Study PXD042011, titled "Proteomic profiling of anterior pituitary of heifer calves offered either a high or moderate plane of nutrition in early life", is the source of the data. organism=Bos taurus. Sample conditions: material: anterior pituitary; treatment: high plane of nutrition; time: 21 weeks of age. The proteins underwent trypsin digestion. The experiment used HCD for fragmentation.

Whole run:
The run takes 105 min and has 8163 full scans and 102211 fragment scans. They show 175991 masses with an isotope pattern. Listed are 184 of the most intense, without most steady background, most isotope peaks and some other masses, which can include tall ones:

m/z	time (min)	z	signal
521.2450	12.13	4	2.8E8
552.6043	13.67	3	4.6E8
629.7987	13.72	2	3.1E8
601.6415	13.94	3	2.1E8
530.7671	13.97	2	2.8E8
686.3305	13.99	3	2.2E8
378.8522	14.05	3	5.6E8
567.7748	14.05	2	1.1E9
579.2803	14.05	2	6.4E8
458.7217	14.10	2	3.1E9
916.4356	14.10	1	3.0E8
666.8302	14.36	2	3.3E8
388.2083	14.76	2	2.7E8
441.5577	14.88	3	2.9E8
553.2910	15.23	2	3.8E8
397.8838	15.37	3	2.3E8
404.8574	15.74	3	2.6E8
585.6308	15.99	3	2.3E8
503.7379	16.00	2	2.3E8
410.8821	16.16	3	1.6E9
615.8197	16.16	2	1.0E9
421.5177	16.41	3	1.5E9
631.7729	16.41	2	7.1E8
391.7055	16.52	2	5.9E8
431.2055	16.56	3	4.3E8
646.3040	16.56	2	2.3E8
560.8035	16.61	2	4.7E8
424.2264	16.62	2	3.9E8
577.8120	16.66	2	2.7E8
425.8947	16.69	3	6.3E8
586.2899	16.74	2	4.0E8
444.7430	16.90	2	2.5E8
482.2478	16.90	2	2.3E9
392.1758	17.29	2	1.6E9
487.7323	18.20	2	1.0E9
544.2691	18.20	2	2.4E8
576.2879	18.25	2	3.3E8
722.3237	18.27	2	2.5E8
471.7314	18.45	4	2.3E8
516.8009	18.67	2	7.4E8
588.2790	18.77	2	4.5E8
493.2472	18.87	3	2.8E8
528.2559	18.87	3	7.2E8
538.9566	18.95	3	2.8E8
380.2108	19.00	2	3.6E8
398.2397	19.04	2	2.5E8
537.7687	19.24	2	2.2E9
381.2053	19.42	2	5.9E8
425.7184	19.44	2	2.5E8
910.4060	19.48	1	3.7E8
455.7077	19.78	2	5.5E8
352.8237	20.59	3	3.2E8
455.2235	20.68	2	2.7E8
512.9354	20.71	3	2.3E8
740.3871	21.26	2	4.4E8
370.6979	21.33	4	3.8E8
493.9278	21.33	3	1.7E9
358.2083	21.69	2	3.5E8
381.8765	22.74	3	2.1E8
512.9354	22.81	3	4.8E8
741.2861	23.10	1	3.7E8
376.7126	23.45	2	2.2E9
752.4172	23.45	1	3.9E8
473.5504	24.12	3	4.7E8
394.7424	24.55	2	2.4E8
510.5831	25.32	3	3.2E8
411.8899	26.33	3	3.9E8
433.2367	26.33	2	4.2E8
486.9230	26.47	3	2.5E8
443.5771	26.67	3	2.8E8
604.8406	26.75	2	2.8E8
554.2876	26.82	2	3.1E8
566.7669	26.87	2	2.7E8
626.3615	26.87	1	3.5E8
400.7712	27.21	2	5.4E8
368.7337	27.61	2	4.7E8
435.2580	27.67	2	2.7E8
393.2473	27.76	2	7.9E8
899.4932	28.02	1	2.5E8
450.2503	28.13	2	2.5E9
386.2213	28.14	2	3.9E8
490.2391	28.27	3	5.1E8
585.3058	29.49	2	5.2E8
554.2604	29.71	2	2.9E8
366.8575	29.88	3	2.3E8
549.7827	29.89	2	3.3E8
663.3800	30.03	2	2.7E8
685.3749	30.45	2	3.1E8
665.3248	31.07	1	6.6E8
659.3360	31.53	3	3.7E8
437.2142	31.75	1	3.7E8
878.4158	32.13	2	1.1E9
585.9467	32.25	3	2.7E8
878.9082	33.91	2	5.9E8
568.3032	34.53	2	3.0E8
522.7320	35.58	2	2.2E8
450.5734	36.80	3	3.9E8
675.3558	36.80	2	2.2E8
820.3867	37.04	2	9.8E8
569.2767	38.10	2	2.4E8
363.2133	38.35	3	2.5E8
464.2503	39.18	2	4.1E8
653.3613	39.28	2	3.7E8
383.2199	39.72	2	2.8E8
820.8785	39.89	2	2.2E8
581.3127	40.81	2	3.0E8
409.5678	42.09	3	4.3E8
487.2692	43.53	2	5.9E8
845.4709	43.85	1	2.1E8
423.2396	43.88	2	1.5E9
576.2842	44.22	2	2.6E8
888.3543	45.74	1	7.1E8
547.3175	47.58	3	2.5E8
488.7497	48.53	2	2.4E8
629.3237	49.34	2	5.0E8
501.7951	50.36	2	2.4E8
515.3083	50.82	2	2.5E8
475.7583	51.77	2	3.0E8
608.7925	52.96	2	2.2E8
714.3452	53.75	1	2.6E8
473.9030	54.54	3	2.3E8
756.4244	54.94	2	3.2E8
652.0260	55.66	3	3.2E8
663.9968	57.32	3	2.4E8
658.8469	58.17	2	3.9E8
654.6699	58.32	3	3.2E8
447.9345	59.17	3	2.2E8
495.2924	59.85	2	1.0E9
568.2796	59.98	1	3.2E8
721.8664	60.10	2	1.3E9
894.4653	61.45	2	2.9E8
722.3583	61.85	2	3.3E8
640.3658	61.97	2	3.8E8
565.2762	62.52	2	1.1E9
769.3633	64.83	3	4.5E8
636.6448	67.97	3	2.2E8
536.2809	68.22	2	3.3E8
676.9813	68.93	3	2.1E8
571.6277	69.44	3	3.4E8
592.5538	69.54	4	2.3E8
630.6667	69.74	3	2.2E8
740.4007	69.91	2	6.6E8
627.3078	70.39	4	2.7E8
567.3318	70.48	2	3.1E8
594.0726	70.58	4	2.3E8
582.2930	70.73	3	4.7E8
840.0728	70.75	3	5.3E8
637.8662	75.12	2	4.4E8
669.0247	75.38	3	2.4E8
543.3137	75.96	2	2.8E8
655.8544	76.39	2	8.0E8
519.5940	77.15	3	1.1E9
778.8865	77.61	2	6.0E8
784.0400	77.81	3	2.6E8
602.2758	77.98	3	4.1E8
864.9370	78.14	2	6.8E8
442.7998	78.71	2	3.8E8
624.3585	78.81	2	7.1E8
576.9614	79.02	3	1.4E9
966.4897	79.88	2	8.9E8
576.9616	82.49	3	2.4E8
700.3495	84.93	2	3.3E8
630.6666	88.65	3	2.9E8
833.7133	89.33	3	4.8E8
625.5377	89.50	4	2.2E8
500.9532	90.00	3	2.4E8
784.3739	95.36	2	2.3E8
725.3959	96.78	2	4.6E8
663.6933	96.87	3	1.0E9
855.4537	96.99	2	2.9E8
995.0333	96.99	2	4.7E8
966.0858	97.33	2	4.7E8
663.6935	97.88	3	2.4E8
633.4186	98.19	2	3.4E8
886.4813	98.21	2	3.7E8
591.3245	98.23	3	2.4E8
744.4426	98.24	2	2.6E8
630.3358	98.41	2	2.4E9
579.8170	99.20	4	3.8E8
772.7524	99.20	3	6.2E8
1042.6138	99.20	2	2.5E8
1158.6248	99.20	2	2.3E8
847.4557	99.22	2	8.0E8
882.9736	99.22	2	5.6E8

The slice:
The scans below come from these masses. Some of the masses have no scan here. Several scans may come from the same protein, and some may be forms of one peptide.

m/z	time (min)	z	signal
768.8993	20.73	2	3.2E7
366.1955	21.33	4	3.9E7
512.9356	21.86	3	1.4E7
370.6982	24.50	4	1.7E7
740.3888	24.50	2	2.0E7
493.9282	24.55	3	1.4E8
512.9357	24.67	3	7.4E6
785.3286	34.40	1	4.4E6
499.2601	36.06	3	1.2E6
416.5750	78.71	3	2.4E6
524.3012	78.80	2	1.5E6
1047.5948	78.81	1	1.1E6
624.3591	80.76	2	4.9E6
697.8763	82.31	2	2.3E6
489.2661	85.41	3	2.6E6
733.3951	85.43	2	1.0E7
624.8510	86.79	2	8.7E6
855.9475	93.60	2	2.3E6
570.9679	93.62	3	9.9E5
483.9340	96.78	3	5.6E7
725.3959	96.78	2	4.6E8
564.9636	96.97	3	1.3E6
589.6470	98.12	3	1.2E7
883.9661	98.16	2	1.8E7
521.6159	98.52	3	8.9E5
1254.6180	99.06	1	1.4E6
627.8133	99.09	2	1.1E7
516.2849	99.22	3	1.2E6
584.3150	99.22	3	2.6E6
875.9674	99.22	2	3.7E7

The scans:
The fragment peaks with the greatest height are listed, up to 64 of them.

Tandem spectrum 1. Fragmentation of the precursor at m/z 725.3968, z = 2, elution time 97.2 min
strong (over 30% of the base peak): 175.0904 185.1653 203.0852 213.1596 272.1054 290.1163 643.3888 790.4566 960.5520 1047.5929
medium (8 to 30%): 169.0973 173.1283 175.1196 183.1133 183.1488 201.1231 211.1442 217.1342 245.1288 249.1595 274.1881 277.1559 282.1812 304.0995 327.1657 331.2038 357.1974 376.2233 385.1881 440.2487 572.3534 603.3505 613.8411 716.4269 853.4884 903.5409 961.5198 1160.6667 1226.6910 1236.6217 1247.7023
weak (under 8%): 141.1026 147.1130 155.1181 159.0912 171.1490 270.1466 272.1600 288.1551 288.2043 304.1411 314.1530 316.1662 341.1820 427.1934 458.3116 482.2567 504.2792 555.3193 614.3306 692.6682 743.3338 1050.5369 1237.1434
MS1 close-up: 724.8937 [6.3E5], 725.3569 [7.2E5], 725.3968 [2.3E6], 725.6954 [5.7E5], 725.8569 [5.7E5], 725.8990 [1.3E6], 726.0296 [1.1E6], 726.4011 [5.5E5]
Peptide candidates: {"AMSLSGLFANAVLR": "99%"}
Source protein: Somatotropin (GH1, P01246)
Matched peaks: 173.1283: SL-CO internal, 175.0904: a2, 175.1196: y1, 183.1133: SL-H2O internal, 185.1653: VL-CO internal, 201.1231: SL internal, 203.0852: b2, 213.1596: VL internal, 270.1466: SLS-H2O internal, 272.1054: b3-H2O, 288.1551: SLS internal, 288.2043: y2, 290.1163: b3, 385.1881: b4-H2O, 458.3116: y4, 555.3193: y5-NH3, 572.3534: y5, 643.3888: y6, 790.4566: y7, 903.5409: y8, 960.5520: y9, 1047.5929: y10, 1160.6667: y11, 1247.7023: y12

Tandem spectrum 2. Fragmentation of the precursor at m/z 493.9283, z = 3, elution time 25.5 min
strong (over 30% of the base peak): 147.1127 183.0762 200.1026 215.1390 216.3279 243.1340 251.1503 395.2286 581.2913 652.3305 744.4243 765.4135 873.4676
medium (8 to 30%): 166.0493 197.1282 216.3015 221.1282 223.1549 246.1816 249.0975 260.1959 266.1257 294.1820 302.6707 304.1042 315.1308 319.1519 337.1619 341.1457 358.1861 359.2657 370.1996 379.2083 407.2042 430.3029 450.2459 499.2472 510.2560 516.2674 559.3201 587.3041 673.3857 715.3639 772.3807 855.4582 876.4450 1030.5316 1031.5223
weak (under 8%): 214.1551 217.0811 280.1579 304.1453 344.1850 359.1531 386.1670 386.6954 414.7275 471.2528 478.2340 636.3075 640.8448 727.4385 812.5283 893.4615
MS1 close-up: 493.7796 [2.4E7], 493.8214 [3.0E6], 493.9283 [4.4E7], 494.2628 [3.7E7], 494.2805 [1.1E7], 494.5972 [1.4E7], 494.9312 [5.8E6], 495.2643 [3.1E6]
Peptide candidates: {"AQHLHQLAADTFK": "99%"}
Source protein: Somatotropin (GH1, P01246)
Matched peaks: 147.1127: y1, 183.0762: b2-NH3, 200.1026: b2, 294.1820: y2, 319.1519: b3-H2O, 337.1619: b3, 358.1861: b6^2, 359.1531: AADT internal, 379.2083: QHL internal, 395.2286: y3, 414.7275: b7^2, 450.2459: b4, 510.2560: y4, 516.2674: QHLH internal, 581.2913: y5, 587.3041: b5, 640.8448: y11^2, 652.3305: y6, 715.3639: b6, 765.4135: y7, 876.4450: y8-NH3, 1030.5316: y9

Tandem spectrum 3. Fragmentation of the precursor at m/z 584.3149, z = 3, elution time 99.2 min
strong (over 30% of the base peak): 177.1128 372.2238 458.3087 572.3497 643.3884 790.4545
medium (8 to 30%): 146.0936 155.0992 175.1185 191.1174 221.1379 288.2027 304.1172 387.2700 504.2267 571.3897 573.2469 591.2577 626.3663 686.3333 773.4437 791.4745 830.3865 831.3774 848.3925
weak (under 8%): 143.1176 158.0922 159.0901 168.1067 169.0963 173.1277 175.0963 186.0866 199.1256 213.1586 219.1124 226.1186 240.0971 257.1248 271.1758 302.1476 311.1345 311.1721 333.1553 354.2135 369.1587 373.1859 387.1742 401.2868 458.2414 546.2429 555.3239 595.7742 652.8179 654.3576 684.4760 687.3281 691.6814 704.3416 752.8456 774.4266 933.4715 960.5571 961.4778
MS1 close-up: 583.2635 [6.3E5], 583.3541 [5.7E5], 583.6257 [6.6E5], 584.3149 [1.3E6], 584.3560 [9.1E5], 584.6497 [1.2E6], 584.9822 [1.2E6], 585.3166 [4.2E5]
Compared with scan 1, this peptide measures about 301.14 Da heavier. Recurring here: scan 1's y1, y2, y4, y5, y6, y7 and y9. Moved by the same mass: that scan's b2 to 504.2267 (b4 here), b3 to 591.2577 (b5 here).
Peptide candidates: {"[+57.0215]-FPAMSLSGLFANAVLR": "75%", "other": "25%"}
Source protein: Somatotropin (GH1, P01246), if the peptide is right
Matched peaks: 158.0922: y1-NH3, 169.0963: PA internal, 175.1185: y1, 186.0866: AN internal, 191.1174: FA-CO internal, 213.1586: VL internal, 219.1124: FA internal, 257.1248: ANA internal, 271.1758: y2-NH3, 288.2027: y2, 302.1476: b2, 333.1553: FAN internal, 373.1859: b3, 387.2700: y3, 458.3087: y4, 504.2267: b4, 555.3239: y5-NH3, 572.3497: y5, 573.2469: b5-H2O, 591.2577: b5, 626.3663: y6-NH3, 643.3884: y6, 686.3333: b6-H2O, 704.3416: b6, 790.4545: y7, 830.3865: b8-H2O, 848.3925: b8, 960.5571: y9, 961.4778: b9

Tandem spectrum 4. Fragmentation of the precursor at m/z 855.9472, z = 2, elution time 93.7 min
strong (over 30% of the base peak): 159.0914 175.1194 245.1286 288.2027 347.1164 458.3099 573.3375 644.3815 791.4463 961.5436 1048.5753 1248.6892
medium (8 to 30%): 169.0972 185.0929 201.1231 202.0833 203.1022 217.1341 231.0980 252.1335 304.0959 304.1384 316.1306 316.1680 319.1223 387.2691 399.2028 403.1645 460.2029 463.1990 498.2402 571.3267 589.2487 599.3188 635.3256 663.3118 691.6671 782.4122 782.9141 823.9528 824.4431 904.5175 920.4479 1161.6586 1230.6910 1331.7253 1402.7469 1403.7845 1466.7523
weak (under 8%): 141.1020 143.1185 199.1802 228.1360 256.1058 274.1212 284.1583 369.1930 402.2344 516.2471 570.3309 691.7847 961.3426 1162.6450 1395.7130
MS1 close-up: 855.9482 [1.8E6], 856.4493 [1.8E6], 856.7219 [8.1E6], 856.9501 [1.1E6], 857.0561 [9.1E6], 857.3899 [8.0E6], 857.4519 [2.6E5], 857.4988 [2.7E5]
Against scan 1, the neutral mass is about 261.10 Da heavier. Recurring here: scan 1's y1, y2 and y4.
Peptide candidates: {"FPAM[+15.9949]SLSGLFAN[+0.9840]AVLR": "99%"}
Source protein: Somatotropin (GH1, P01246)
Matched peaks: 141.1020: PA-CO internal, 169.0972: PA internal, 175.1194: y1, 201.1231: SL internal, 217.1341: a2, 245.1286: b2, 288.2027: y2, 316.1306: PAM[+15.9949] internal, 316.1680: b3, 387.2691: y3, 399.2028: b4-CH4SO, 403.1645: PAM[+15.9949]S internal, 458.3099: y4, 463.1990: b4, 516.2471: PAM[+15.9949]SL internal, 573.3375: y5, 599.3188: b6-CH4SO, 644.3815: y6, 663.3118: b6, 782.4122: y15^2, 782.9141: y15^2 13C, 791.4463: y7, 904.5175: y8, 920.4479: b9, 961.5436: y9, 1048.5753: y10, 1161.6586: y11, 1230.6910: y12-H2O, 1248.6892: y12, 1331.7253: y13-CH4SO, 1395.7130: y13, 1466.7523: y14

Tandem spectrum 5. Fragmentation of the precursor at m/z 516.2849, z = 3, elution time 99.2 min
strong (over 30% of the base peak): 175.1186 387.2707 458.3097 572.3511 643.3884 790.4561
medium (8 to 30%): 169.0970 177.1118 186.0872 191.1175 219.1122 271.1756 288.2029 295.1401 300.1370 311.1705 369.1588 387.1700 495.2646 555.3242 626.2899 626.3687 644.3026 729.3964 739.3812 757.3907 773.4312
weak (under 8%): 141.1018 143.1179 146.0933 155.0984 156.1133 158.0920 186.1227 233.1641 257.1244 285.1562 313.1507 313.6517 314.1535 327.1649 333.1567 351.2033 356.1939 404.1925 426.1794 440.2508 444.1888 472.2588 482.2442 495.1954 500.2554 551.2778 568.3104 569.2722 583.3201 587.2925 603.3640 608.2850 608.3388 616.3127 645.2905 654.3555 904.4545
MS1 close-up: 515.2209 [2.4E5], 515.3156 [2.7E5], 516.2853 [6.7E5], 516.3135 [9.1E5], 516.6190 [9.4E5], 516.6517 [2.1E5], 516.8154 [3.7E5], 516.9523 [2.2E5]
Relative to scan 1, this peptide measures about 97.05 Da heavier. Recurring here: scan 1's y1, y2, y4, y5, y6 and y7. Moved by the same mass: scan 1's b2 to 300.1370 (b3 here), b3 to 387.1700 (b4 here).
Peptide candidates: {"PAMSLSGLFANAVLR": "99%"}
Source protein: Somatotropin (GH1, P01246)
Matched peaks: 141.1018: a2, 158.0920: y1-NH3, 169.0970: b2, 175.1186: y1, 186.0872: AN internal, 191.1175: FA-CO internal, 219.1122: FA internal, 257.1244: ANA internal, 271.1756: y2-NH3, 285.1562: NAV internal, 288.2029: y2, 300.1370: b3, 333.1567: FAN internal, 356.1939: ANAV internal, 369.1588: b4-H2O, 387.1700: b4, 387.2707: y3, 404.1925: FANA internal, 458.3097: y4, 472.2588: a5, 482.2442: b5-H2O, 500.2554: b5, 555.3242: y5-NH3, 569.2722: b6-H2O, 572.3511: y5, 616.3127: a7, 626.2899: b7-H2O, 643.3884: y6, 644.3026: b7, 729.3964: a8, 739.3812: b8-H2O, 757.3907: b8, 773.4312: y7-NH3, 790.4561: y7, 904.4545: b9

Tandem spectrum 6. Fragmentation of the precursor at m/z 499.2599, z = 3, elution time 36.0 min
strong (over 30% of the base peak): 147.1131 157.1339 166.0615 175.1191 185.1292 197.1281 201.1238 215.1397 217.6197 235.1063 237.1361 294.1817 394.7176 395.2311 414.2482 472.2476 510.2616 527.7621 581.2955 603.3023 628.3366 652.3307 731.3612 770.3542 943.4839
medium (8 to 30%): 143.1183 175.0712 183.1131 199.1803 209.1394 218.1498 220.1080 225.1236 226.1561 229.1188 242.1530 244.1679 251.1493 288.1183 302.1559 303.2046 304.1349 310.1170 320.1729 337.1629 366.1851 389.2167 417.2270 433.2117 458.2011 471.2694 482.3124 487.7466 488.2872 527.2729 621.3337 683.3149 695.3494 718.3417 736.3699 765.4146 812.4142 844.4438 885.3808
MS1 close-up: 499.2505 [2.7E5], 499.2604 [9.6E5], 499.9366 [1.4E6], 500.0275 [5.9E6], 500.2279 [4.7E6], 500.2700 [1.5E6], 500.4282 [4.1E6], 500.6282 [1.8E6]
Relative to scan 2, this peptide measures about 15.99 Da heavier. Recurring here: that scan's b3, y1, y2, y3, y4, y5, y6 and y7. Moved by the same mass, divided by the ion's charge: scan 2's b5 to 603.3023, b6 to 731.3612, b6^2 to 366.1851.
Peptide candidates: {"AQHLH[+15.9949]QLAADTFK": "70%", "other": "30%"}
Source protein: Somatotropin (GH1, P01246), if the peptide is right
Matched peaks: 147.1131: y1, 288.1183: ADT internal, 294.1817: y2, 302.1559: b5^2, 337.1629: b3, 366.1851: b6^2, 395.2311: y3, 510.2616: y4, 581.2955: y5, 603.3023: b5, 652.3307: y6, 731.3612: b6, 765.4146: y7, 844.4438: b7

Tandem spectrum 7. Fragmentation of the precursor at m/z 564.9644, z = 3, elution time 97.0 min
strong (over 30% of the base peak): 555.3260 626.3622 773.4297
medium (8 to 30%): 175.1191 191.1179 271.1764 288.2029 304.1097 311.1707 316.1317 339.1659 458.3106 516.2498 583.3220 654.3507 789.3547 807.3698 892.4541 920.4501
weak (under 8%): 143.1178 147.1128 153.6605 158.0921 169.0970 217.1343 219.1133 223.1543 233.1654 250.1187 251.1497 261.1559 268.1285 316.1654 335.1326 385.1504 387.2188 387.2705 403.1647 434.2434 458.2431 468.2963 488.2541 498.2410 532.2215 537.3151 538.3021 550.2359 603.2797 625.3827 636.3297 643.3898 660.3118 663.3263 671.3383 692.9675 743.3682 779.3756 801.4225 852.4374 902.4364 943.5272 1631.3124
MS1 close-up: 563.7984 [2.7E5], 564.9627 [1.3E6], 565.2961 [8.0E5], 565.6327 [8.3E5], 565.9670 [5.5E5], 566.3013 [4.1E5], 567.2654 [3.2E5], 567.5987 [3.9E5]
Relative to scan 4, this peptide measures about 18.01 Da lighter. The peaks in common include scan 4's b3, b9, y1, y2, y3 and y4. Shifted by that mass: scan 4's y5 to 555.3260, y6 to 626.3622, y7 to 773.4297, y9 to 943.5272.
Peptide candidates: {"FPAM[+15.9949]SLSGLFAN[-17.0265]AVLR": "70%", "other": "30%"}
Source protein: Somatotropin (GH1, P01246), if the peptide is right
Matched peaks: 158.0921: y1-NH3, 169.0970: PA internal, 175.1191: y1, 191.1179: FA-CO internal, 217.1343: a2, 219.1133: FA internal, 268.1285: N[-17.0265]AV internal, 271.1764: y2-NH3, 288.2029: y2, 316.1317: PAM[+15.9949] internal, 316.1654: b3, 339.1659: AN[-17.0265]AV internal, 387.2188: y7^2, 387.2705: y3, 403.1647: PAM[+15.9949]S internal, 458.3106: y4, 516.2498: PAM[+15.9949]SL internal, 532.2215: b5-H2O, 538.3021: y5-NH3, 550.2359: b5, 555.3260: y5, 603.2797: PAM[+15.9949]SLS internal, 626.3622: y6, 743.3682: b8-CH4SO, 773.4297: y7, 779.3756: a8, 789.3547: b8-H2O, 807.3698: b8, 892.4541: a9, 902.4364: b9-H2O, 920.4501: b9, 943.5272: y9

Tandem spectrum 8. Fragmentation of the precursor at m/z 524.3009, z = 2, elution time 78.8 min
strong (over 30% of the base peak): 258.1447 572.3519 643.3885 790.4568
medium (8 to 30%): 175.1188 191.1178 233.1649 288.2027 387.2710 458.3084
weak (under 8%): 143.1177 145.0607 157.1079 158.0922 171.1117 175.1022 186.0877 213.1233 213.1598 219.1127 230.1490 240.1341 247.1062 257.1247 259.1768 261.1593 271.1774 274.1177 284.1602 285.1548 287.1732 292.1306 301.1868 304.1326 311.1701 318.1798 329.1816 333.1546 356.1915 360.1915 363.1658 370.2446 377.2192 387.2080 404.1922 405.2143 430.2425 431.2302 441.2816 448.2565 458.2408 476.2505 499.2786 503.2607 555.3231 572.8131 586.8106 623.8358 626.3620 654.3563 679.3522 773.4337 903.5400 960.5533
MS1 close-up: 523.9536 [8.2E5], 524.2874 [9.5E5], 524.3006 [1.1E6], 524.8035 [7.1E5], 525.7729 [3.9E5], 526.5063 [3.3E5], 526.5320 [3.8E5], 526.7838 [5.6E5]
Relative to scan 1, the neutral mass is about 402.19 Da lighter. Recurring here: that scan's y1, y2, y4, y5, y6, y7, y8 and y9.
Peptide candidates: {"SGLFANAVLR": "99%"}
Source protein: Somatotropin (GH1, P01246)
Matched peaks: 143.1177: GL-CO internal, 145.0607: b2, 157.1079: y1-H2O, 158.0922: y1-NH3, 171.1117: GL internal, 175.1188: y1, 186.0877: AN internal, 191.1178: FA-CO internal, 213.1598: VL internal, 219.1127: FA internal, 230.1490: a3, 233.1649: LF-CO internal, 240.1341: b3-H2O, 257.1247: ANA internal, 258.1447: b3, 261.1593: LF internal, 271.1774: y2-NH3, 285.1548: NAV internal, 288.2027: y2, 318.1798: GLF internal, 333.1546: FAN internal, 356.1915: ANAV internal, 370.2446: y3-NH3, 377.2192: a4, 387.2710: y3, 404.1922: FANA internal, 405.2143: b4, 441.2816: y4-NH3, 448.2565: a5, 458.2408: b5-H2O, 458.3084: y4, 476.2505: b5, 555.3231: y5-NH3, 572.3519: y5, 626.3620: y6-NH3, 643.3885: y6, 773.4337: y7-NH3, 790.4568: y7, 903.5400: y8, 960.5533: y9

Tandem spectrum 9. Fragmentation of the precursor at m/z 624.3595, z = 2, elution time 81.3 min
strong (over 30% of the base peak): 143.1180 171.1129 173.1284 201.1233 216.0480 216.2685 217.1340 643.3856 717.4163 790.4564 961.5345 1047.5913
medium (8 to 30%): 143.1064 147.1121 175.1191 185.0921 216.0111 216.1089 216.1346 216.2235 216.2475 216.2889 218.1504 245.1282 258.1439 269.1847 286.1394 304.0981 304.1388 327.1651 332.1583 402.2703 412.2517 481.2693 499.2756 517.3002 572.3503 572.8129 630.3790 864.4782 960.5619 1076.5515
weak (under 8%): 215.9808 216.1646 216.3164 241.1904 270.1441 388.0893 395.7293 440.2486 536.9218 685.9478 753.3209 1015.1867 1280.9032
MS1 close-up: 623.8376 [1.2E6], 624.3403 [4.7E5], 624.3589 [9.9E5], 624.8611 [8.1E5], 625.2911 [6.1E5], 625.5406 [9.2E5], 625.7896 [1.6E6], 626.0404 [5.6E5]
Relative to scan 8, this peptide measures about 200.12 Da heavier. The peaks in common include scan 8's y1, y5, y6, y7 and y9.
Peptide candidates: {"SLSGLFANAVLR": "99%"}
Source protein: Somatotropin (GH1, P01246)
Matched peaks: 173.1284: a2, 175.1191: y1, 201.1233: b2, 258.1439: LSG internal, 270.1441: b3-H2O, 327.1651: b4-H2O, 395.7293: y7^2, 440.2486: b5-H2O, 572.3503: y5, 643.3856: y6, 790.4564: y7, 960.5619: y9, 1047.5913: y10
Probable co-eluting peptide: GIDPFSLDALAK, 2+, precursor 623.84. Ions: 147.1121: y1, 171.1129: b2, 218.1504: y2, 286.1394: b3, 402.2703: y4, 517.3002: y5, 630.3790: y6, 717.4163: y7, 864.4782: y8, 961.5345: y9

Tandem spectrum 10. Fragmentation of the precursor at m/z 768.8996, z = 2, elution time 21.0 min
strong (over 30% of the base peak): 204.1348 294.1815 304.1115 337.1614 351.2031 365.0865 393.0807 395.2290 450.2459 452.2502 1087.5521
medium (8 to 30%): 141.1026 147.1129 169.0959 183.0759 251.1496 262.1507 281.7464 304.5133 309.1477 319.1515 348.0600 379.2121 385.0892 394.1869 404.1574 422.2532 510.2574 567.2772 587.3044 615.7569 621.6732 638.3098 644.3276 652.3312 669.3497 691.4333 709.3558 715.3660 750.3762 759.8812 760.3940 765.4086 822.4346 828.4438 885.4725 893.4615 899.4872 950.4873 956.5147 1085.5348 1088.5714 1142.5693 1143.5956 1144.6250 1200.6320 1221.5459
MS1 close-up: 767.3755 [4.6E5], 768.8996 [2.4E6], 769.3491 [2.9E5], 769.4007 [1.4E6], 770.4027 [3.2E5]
Relative to scan 2, the neutral mass is about 57.02 Da heavier. Shared peaks include scan 2's b3, b4, b5, b6, y1, y2 and y3. Shifted by that mass: scan 2's y4 to 567.2772, y5 to 638.3098, y6 to 709.3558, y7 to 822.4346, y9 to 1087.5521.
Peptide candidates: {"AQHLHQLAAD[+57.0215]TFK": "55%", "AQHLHQLAADTFK[+57.0215]": "20%", "other": "25%"}
The doubt is over which residue is modified.
Source protein: Somatotropin (GH1, P01246), if the peptide is right
Matched peaks, taking the likeliest candidate: 147.1129: y1, 183.0759: b2-NH3, 251.1496: HL internal, 294.1815: y2, 319.1515: b3-H2O, 337.1614: b3, 395.2290: y3, 422.2532: a4, 450.2459: b4, 567.2772: y4, 587.3044: b5, 638.3098: y5, 669.3497: y11^2, 709.3558: y6, 715.3660: b6, 760.3940: parent-NH3^2, 822.4346: y7, 828.4438: b7, 899.4872: b8, 950.4873: y8, 1087.5521: y9, 1142.5693: b10, 1200.6320: y10

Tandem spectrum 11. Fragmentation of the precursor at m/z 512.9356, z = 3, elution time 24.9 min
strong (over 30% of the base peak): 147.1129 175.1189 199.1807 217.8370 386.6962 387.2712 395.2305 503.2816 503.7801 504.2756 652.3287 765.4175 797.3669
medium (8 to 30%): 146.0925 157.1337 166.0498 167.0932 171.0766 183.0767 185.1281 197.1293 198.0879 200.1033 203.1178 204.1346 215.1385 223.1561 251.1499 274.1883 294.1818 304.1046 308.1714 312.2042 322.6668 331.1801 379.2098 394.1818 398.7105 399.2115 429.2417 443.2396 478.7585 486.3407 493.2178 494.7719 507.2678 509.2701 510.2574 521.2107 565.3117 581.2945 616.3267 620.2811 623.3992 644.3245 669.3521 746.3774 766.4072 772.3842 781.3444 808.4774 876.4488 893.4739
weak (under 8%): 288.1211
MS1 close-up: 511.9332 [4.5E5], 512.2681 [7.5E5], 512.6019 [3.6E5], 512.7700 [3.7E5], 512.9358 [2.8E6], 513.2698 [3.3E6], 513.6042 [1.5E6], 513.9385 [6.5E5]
Peptide candidates: no peptide assigned

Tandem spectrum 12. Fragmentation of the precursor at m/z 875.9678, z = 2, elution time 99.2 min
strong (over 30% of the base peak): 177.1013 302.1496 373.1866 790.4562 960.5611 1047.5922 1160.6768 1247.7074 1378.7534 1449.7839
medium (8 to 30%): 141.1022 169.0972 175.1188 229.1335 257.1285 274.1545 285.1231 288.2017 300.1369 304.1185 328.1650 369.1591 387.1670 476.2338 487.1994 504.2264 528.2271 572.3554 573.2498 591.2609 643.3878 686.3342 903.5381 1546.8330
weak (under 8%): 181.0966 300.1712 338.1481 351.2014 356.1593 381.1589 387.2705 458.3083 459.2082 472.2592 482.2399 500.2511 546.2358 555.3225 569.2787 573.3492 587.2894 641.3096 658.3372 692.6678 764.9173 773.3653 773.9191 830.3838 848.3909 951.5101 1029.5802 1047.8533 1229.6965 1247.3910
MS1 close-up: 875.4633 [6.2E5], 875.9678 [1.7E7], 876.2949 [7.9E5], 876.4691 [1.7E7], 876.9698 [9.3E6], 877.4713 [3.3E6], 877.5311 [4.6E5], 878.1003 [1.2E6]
Compared with scan 5, the neutral mass is about 204.09 Da heavier. The two peak together, so the shorter may have broken off the longer in the ion source. The peaks in common include that scan's y1, y2, y3, y4, y5, y6 and y7. Shifted by that mass: that scan's b2 to 373.1866 (b3 here), b3 to 504.2264 (b4 here), b4 to 591.2609 (b5 here), b7 to 848.3909 (b8 here).
Peptide candidates: {"[+57.0215]-FPAMSLSGLFANAVLR": "75%", "other": "25%"}
Source protein: Somatotropin (GH1, P01246), if the peptide is right
Matched peaks: 141.1022: PA-CO internal, 169.0972: PA internal, 175.1188: y1, 177.1013: a1, 274.1545: a2, 288.2017: y2, 300.1369: PAM internal, 302.1496: b2, 373.1866: b3, 387.1670: PAMS internal, 387.2705: y3, 458.3083: y4, 476.2338: a4, 500.2511: PAMSL internal, 504.2264: b4, 555.3225: y5-NH3, 572.3554: y5, 573.2498: b5-H2O, 591.2609: b5, 643.3878: y6, 686.3342: b6-H2O, 764.9173: y15-H2O^2, 773.3653: b7-H2O, 773.9191: y15^2, 790.4562: y7, 830.3838: b8-H2O, 848.3909: b8, 903.5381: y8, 960.5611: y9, 1029.5802: y10-H2O, 1047.5922: y10, 1160.6768: y11, 1229.6965: y12-H2O, 1247.7074: y12, 1378.7534: y13, 1449.7839: y14, 1546.8330: y15

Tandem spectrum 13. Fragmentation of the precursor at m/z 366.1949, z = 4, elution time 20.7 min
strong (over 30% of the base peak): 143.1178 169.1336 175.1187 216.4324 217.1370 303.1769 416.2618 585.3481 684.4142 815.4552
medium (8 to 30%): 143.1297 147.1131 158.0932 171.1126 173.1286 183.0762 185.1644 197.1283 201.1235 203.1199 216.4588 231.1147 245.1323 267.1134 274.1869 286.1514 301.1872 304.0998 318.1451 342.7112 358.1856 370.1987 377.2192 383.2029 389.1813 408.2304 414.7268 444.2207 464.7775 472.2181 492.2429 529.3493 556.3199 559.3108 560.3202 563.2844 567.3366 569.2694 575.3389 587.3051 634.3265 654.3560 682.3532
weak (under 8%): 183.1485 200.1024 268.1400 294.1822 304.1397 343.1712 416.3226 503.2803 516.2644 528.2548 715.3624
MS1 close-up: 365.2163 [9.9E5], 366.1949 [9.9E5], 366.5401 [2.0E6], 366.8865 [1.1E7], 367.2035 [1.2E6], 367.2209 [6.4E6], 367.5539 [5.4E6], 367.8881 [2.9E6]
Peptide candidates: {"AQHLHQLAADT[-18.0106]FK": "25%", "AQHLHQLAAD[-18.0106]TFK": "10%", "other": "65%"}
The doubt is over which residue is modified.
Source protein: Somatotropin (GH1, P01246), if the peptide is right
Matched peaks, taking the likeliest candidate: 147.1131: y1, 183.0762: b2-NH3, 200.1024: b2, 294.1822: y2, 358.1856: b6^2, 377.2192: y3, 414.7268: b7^2, 492.2429: y4, 559.3108: a5, 563.2844: y5, 587.3051: b5, 634.3265: y6, 715.3624: b6

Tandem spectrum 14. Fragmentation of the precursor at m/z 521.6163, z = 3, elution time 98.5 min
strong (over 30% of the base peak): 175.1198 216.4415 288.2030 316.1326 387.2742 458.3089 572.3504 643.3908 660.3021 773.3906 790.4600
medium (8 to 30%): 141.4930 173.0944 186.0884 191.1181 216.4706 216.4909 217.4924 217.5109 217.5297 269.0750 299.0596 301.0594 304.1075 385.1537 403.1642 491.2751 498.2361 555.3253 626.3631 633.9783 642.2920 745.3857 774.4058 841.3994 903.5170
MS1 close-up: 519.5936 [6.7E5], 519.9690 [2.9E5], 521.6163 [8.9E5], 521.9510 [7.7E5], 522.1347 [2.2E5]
Compared with scan 5, the neutral mass is about 15.99 Da heavier. Shared peaks include that scan's y1, y2, y3, y4, y5, y6 and y7. Moved by the same mass: scan 5's b3 to 316.1326, b4 to 403.1642, b7 to 660.3021, b8 to 773.3906.
Peptide candidates: {"PAM[+15.9949]SLSGLFANAVLR": "50%", "P[+15.9949]AMSLSGLFANAVLR": "50%"}
The doubt is over which residue is modified.
Source protein: Somatotropin (GH1, P01246)
Matched peaks, taking the likeliest candidate: 175.1198: y1, 186.0884: AN internal, 288.2030: y2, 316.1326: b3, 385.1537: b4-H2O, 387.2742: y3, 403.1642: b4, 458.3089: y4, 498.2361: b5-H2O, 555.3253: y5-NH3, 572.3504: y5, 626.3631: y6-NH3, 642.2920: b7-H2O, 643.3908: y6, 660.3021: b7, 773.3906: b8, 790.4600: y7

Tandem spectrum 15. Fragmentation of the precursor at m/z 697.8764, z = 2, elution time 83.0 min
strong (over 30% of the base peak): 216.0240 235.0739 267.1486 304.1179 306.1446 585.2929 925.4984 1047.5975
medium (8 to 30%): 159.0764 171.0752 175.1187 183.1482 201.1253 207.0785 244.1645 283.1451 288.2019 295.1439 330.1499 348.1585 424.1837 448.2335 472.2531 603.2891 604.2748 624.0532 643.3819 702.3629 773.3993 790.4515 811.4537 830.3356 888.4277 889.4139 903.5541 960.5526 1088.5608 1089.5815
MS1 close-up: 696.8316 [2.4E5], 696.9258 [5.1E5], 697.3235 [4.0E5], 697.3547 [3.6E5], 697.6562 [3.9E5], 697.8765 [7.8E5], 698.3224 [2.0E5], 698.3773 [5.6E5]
Against scan 1, the neutral mass is about 55.04 Da lighter. Shared peaks include scan 1's y1, y2, y6, y7, y8, y9 and y10. Shifted by that mass: that scan's b3 to 235.0739 (b2 here).
Peptide candidates: {"M[+15.9949]SLSGLFANAVLR": "99%"}
Source protein: Somatotropin (GH1, P01246)
Matched peaks: 171.0752: b2-CH4SO, 175.1187: y1, 207.0785: a2, 235.0739: b2, 288.2019: y2, 330.1499: b3-H2O, 348.1585: b3, 643.3819: y6, 790.4515: y7, 903.5541: y8, 960.5526: y9, 1047.5975: y10

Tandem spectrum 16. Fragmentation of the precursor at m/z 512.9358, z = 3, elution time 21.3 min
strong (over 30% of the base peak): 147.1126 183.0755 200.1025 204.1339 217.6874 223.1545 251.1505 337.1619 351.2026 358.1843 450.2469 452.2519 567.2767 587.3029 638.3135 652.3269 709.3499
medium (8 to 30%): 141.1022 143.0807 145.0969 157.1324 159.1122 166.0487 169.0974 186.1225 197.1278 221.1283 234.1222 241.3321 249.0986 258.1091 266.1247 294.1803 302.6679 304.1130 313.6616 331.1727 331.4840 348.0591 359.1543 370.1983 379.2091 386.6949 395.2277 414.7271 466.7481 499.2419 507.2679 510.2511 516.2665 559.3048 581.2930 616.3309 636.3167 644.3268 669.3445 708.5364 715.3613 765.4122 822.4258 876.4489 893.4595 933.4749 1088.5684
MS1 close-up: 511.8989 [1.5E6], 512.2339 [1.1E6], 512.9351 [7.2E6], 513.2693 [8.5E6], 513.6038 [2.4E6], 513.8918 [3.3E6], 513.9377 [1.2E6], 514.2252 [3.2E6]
Against scan 2, the neutral mass is about 57.02 Da heavier. Recurring here: that scan's b2, b3, b4, b5, b6, b6^2 and b7^2. Moved by the same mass: that scan's y1 to 204.1339, y2 to 351.2026, y3 to 452.2519, y4 to 567.2767, y5 to 638.3135.
Peptide candidates: {"AQHLHQLAADTFK[+57.0215]": "50%", "AQHLHQLAAD[+57.0215]TFK": "20%", "other": "30%"}
The doubt is over which residue is modified.
Source protein: Somatotropin (GH1, P01246), if the peptide is right
Matched peaks, taking the likeliest candidate: 143.0807: AA internal, 183.0755: b2-NH3, 186.1225: y1-H2O, 200.1025: b2, 204.1339: y1, 223.1545: HL-CO internal, 251.1505: HL internal, 258.1091: AAD internal, 266.1247: QH internal, 337.1619: b3, 351.2026: y2, 358.1843: b6^2, 359.1543: AADT internal, 379.2091: QHL internal, 414.7271: b7^2, 450.2469: b4, 452.2519: y3, 466.7481: y8-H2O^2, 516.2665: QHLH internal, 559.3048: a5, 567.2767: y4, 587.3029: b5, 638.3135: y5, 669.3445: y11^2, 709.3499: y6, 715.3613: b6

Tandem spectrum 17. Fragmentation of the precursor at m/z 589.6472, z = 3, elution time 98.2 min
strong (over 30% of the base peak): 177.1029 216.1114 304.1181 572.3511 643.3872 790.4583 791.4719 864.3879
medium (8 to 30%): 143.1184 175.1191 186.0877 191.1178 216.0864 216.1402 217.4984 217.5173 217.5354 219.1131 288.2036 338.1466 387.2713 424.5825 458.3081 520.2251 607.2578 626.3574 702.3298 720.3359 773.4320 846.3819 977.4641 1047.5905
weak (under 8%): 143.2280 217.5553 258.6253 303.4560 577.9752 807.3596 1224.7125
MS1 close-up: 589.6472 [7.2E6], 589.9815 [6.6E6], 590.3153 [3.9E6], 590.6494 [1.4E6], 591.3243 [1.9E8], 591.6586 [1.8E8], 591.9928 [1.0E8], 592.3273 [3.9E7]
Peptide candidates: {"[+57.0215]-FPAM[+15.9949]SLSGLFANAVLR": "50%", "[+57.0215]-FP[+15.9949]AMSLSGLFANAVLR": "25%", "other": "25%"}
The doubt is over which residue is modified.
Source protein: Somatotropin (GH1, P01246), if the peptide is right
Matched peaks, taking the likeliest candidate: 175.1191: y1, 177.1029: a1, 186.0877: AN internal, 191.1178: FA-CO internal, 219.1131: FA internal, 288.2036: y2, 387.2713: y3, 458.3081: y4, 520.2251: b4, 572.3511: y5, 607.2578: b5, 626.3574: y6-NH3, 643.3872: y6, 702.3298: b6-H2O, 720.3359: b6, 773.4320: y7-NH3, 790.4583: y7, 807.3596: b7, 846.3819: b8-H2O, 864.3879: b8, 977.4641: b9, 1047.5905: y10

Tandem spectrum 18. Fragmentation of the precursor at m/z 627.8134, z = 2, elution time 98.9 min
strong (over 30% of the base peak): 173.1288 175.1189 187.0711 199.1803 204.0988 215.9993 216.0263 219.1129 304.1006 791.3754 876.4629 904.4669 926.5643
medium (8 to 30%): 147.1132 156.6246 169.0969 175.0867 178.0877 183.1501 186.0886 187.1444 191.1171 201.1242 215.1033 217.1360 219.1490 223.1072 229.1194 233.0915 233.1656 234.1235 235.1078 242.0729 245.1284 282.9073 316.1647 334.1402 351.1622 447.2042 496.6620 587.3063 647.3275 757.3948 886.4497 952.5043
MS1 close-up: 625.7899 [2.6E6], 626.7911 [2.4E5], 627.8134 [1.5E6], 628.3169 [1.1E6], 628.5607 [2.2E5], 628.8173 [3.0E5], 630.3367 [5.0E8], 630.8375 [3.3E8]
Peptide candidates: {"FPAMSLSGLFAN": "99%"}
Source protein: Somatotropin (GH1, P01246)
Matched peaks: 186.0886: y2-H2O, 187.0711: y2-NH3, 204.0988: y2, 217.1360: a2, 245.1284: b2, 316.1647: b3, 334.1402: y3-NH3, 351.1622: y3, 447.2042: b4, 647.3275: b6, 791.3754: b8, 876.4629: a9, 886.4497: b9-H2O, 904.4669: b9

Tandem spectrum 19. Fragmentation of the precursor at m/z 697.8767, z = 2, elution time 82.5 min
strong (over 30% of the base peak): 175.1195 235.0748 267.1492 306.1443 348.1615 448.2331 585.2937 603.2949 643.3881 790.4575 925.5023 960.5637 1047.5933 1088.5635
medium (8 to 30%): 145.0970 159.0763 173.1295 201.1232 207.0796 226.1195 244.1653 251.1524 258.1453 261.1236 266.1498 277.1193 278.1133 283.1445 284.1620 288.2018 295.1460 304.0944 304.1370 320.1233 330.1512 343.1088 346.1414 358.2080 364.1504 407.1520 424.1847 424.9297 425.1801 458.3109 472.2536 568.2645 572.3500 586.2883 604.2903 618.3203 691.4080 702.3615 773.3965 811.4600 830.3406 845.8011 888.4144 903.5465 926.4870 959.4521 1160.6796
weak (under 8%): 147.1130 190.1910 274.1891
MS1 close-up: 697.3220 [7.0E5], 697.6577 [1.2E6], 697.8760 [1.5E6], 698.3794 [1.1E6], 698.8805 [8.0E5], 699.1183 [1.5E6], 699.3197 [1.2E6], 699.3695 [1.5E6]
The same precursor as scan 15. The peaks in common include that scan's b3, y1, y2, y6, y7, y8, y9 and y10.
Peptide candidates: {"M[+15.9949]SLSGLFANAVLR": "99%"}
Source protein: Somatotropin (GH1, P01246)
Matched peaks: 175.1195: y1, 207.0796: a2, 235.0748: b2, 258.1453: LSG internal, 284.1620: b3-CH4SO, 288.2018: y2, 330.1512: b3-H2O, 348.1615: b3, 458.3109: y4, 572.3500: y5, 643.3881: y6, 790.4575: y7, 903.5465: y8, 960.5637: y9, 1047.5933: y10, 1160.6796: y11

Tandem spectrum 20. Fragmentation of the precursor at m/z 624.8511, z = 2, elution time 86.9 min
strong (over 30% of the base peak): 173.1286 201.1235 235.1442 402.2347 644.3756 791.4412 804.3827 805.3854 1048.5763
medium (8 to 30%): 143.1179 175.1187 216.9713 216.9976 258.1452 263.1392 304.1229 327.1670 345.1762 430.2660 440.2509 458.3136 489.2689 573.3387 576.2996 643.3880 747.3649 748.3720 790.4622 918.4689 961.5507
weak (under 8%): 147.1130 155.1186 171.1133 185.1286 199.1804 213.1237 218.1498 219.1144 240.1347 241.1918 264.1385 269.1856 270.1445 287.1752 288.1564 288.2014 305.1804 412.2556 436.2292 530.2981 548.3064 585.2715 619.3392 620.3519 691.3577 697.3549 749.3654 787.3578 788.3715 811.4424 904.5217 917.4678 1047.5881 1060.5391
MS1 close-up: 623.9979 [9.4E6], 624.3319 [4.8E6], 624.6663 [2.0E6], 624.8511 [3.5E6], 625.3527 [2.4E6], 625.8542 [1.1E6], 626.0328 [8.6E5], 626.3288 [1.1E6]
Against scan 9, this peptide measures about 0.98 Da heavier. The peaks in common include that scan's b2 and y1. Moved by the same mass: that scan's y5 to 573.3387, y6 to 644.3756, y7 to 791.4412, y9 to 961.5507, y10 to 1048.5763.
Peptide candidates: {"SLSGLFAN[+0.9840]AVLR": "99%"}
Source protein: Somatotropin (GH1, P01246)
Matched peaks: 143.1179: GL-CO internal, 171.1133: GL internal, 173.1286: a2, 175.1187: y1, 201.1235: b2, 219.1144: FA internal, 240.1347: LSG-H2O internal, 258.1452: LSG internal, 270.1445: b3-H2O, 288.1564: b3, 288.2014: y2, 327.1670: b4-H2O, 345.1762: b4, 440.2509: b5-H2O, 458.3136: y4, 573.3387: y5, 644.3756: y6, 791.4412: y7, 904.5217: y8, 961.5507: y9, 1048.5763: y10

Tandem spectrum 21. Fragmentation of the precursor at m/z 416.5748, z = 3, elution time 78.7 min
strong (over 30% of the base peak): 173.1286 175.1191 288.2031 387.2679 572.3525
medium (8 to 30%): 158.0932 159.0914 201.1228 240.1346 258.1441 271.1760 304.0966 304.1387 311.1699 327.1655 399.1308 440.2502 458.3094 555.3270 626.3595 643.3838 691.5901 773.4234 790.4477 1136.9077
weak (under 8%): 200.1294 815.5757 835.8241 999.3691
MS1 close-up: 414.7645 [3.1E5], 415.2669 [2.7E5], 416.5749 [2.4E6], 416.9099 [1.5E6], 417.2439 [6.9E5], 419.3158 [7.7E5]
The same neutral mass as scan 9, at another charge, but 3 min earlier. Shared peaks include that scan's b2, y1, y5, y6 and y7.
Peptide candidates: {"SLSGLFANAVLR": "99%"}
Source protein: Somatotropin (GH1, P01246)
Matched peaks: 158.0932: y1-NH3, 173.1286: a2, 175.1191: y1, 201.1228: b2, 240.1346: LSG-H2O internal, 258.1441: LSG internal, 271.1760: y2-NH3, 288.2031: y2, 327.1655: b4-H2O, 387.2679: y3, 440.2502: b5-H2O, 458.3094: y4, 555.3270: y5-NH3, 572.3525: y5, 626.3595: y6-NH3, 643.3838: y6, 773.4234: y7-NH3, 790.4477: y7

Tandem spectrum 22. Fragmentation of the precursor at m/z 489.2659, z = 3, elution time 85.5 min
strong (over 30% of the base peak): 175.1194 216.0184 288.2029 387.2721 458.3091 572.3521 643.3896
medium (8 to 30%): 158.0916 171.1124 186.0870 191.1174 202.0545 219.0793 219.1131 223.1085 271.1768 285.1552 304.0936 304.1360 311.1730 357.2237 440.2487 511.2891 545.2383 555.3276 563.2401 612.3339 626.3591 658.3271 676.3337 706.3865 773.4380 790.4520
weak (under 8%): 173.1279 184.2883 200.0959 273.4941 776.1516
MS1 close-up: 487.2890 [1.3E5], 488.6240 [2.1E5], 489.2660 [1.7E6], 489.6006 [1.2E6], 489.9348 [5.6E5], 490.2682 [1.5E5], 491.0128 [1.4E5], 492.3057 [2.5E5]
Against scan 1, the neutral mass is about 16.00 Da heavier. Recurring here: that scan's y1, y2, y4, y5, y6 and y7. Moved by the same mass: scan 1's b2 to 219.0793.
Peptide candidates: {"AM[+15.9949]SLSGLFANAVLR": "99%"}
Source protein: Somatotropin (GH1, P01246)
Matched peaks: 158.0916: y1-NH3, 171.1124: GL internal, 175.1194: y1, 186.0870: AN internal, 191.1174: FA-CO internal, 219.0793: b2, 219.1131: FA internal, 271.1768: y2-NH3, 285.1552: NAV internal, 288.2029: y2, 387.2721: y3, 458.3091: y4, 545.2383: b6-H2O, 555.3276: y5-NH3, 572.3521: y5, 612.3339: b7-CH4SO, 626.3591: y6-NH3, 643.3896: y6, 658.3271: b7-H2O, 676.3337: b7, 773.4380: y7-NH3, 790.4520: y7

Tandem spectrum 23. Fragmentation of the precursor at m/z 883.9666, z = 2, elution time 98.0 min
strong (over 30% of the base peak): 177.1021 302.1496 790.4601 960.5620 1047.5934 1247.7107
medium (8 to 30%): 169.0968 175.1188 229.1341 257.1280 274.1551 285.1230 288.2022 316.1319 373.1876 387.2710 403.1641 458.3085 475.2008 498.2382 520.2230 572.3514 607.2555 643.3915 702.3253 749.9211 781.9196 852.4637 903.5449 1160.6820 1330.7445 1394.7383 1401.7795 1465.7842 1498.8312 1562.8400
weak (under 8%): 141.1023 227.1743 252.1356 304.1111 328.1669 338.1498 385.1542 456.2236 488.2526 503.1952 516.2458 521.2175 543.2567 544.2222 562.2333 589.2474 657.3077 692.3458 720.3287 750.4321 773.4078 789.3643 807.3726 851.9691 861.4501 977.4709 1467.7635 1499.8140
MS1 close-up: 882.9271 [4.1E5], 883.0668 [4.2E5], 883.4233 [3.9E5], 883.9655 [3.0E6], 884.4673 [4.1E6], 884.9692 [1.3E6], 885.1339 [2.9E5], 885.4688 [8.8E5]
Relative to scan 4, this peptide measures about 56.04 Da heavier. The peaks in common include that scan's y1, y2, y3 and y4. Shifted by that mass: scan 4's y8 to 960.5620 (y9 here).
Peptide candidates: {"[+57.0215]-FPAM[+15.9949]SLSGLFANAVLR": "60%", "other": "40%"}
Source protein: Somatotropin (GH1, P01246), if the peptide is right
Matched peaks: 141.1023: PA-CO internal, 169.0968: PA internal, 175.1188: y1, 177.1021: a1, 274.1551: a2, 288.2022: y2, 302.1496: b2, 316.1319: PAM[+15.9949] internal, 373.1876: b3, 387.2710: y3, 403.1641: PAM[+15.9949]S internal, 456.2236: b4-CH4SO, 458.3085: y4, 516.2458: PAM[+15.9949]SL internal, 520.2230: b4, 543.2567: b5-CH4SO, 572.3514: y5, 589.2474: b5-H2O, 607.2555: b5, 643.3915: y6, 702.3253: b6-H2O, 749.9211: y15-CH4SO^2, 773.4078: y15-NH3^2, 781.9196: y15^2, 789.3643: b7-H2O, 790.4601: y7, 807.3726: b7, 851.9691: parent-CH4SO^2, 852.4637: parent-CH4SO^2 13C, 903.5449: y8, 960.5620: y9, 977.4709: b9, 1047.5934: y10, 1160.6820: y11, 1247.7107: y12, 1330.7445: y13-CH4SO, 1394.7383: y13, 1401.7795: y14-CH4SO, 1465.7842: y14, 1498.8312: y15-CH4SO, 1562.8400: y15

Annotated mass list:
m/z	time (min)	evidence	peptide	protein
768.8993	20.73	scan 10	AQHLHQLAAD[+57.0215]TFK (uncertain)	GH1, if the peptide is right
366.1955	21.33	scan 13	AQHLHQLAADT[-18.0106]FK (only a guess)	GH1, if the peptide is right
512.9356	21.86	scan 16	AQHLHQLAADTFK[+57.0215] (uncertain)	GH1, if the peptide is right
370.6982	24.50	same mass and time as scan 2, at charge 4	AQHLHQLAADTFK	GH1
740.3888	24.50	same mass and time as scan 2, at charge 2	AQHLHQLAADTFK	GH1
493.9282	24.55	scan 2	AQHLHQLAADTFK	GH1
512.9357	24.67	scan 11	unknown	-
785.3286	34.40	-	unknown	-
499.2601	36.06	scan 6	AQHLH[+15.9949]QLAADTFK (uncertain)	GH1, if the peptide is right
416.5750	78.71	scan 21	SLSGLFANAVLR	GH1
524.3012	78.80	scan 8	SGLFANAVLR	GH1
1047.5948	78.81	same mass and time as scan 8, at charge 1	SGLFANAVLR	GH1
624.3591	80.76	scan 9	SLSGLFANAVLR	GH1
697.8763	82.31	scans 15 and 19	M[+15.9949]SLSGLFANAVLR	GH1
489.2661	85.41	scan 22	AM[+15.9949]SLSGLFANAVLR	GH1
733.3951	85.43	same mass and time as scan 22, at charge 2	AM[+15.9949]SLSGLFANAVLR	GH1
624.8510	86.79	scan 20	SLSGLFAN[+0.9840]AVLR	GH1
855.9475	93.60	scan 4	FPAM[+15.9949]SLSGLFAN[+0.9840]AVLR	GH1
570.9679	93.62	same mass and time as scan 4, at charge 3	FPAM[+15.9949]SLSGLFAN[+0.9840]AVLR	GH1
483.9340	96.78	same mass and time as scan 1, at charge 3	AMSLSGLFANAVLR	GH1
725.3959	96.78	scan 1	AMSLSGLFANAVLR	GH1
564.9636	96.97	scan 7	FPAM[+15.9949]SLSGLFAN[-17.0265]AVLR (uncertain)	GH1, if the peptide is right
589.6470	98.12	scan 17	[+57.0215]-FPAM[+15.9949]SLSGLFANAVLR (only a guess)	GH1, if the peptide is right
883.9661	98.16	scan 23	[+57.0215]-FPAM[+15.9949]SLSGLFANAVLR (uncertain)	GH1, if the peptide is right
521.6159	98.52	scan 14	PAM[+15.9949]SLSGLFANAVLR (site uncertain)	GH1
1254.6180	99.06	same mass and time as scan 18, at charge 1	FPAMSLSGLFAN	GH1
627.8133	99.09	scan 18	FPAMSLSGLFAN	GH1
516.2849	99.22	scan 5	PAMSLSGLFANAVLR	GH1
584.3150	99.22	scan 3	[+57.0215]-FPAMSLSGLFANAVLR (uncertain)	GH1, if the peptide is right
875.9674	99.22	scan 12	[+57.0215]-FPAMSLSGLFANAVLR (uncertain)	GH1, if the peptide is right

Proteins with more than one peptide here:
- Scans 1, 2, 4, 5, 8, 9, 14, 15, 18, 19, 20, 21 and 22: 8 peptides of Somatotropin (GH1, P01246). These scans cover residues 28-56 of its 217 residues. Scans 3, 6, 7, 10, 12, 13, 16, 17 and 23 may belong here too.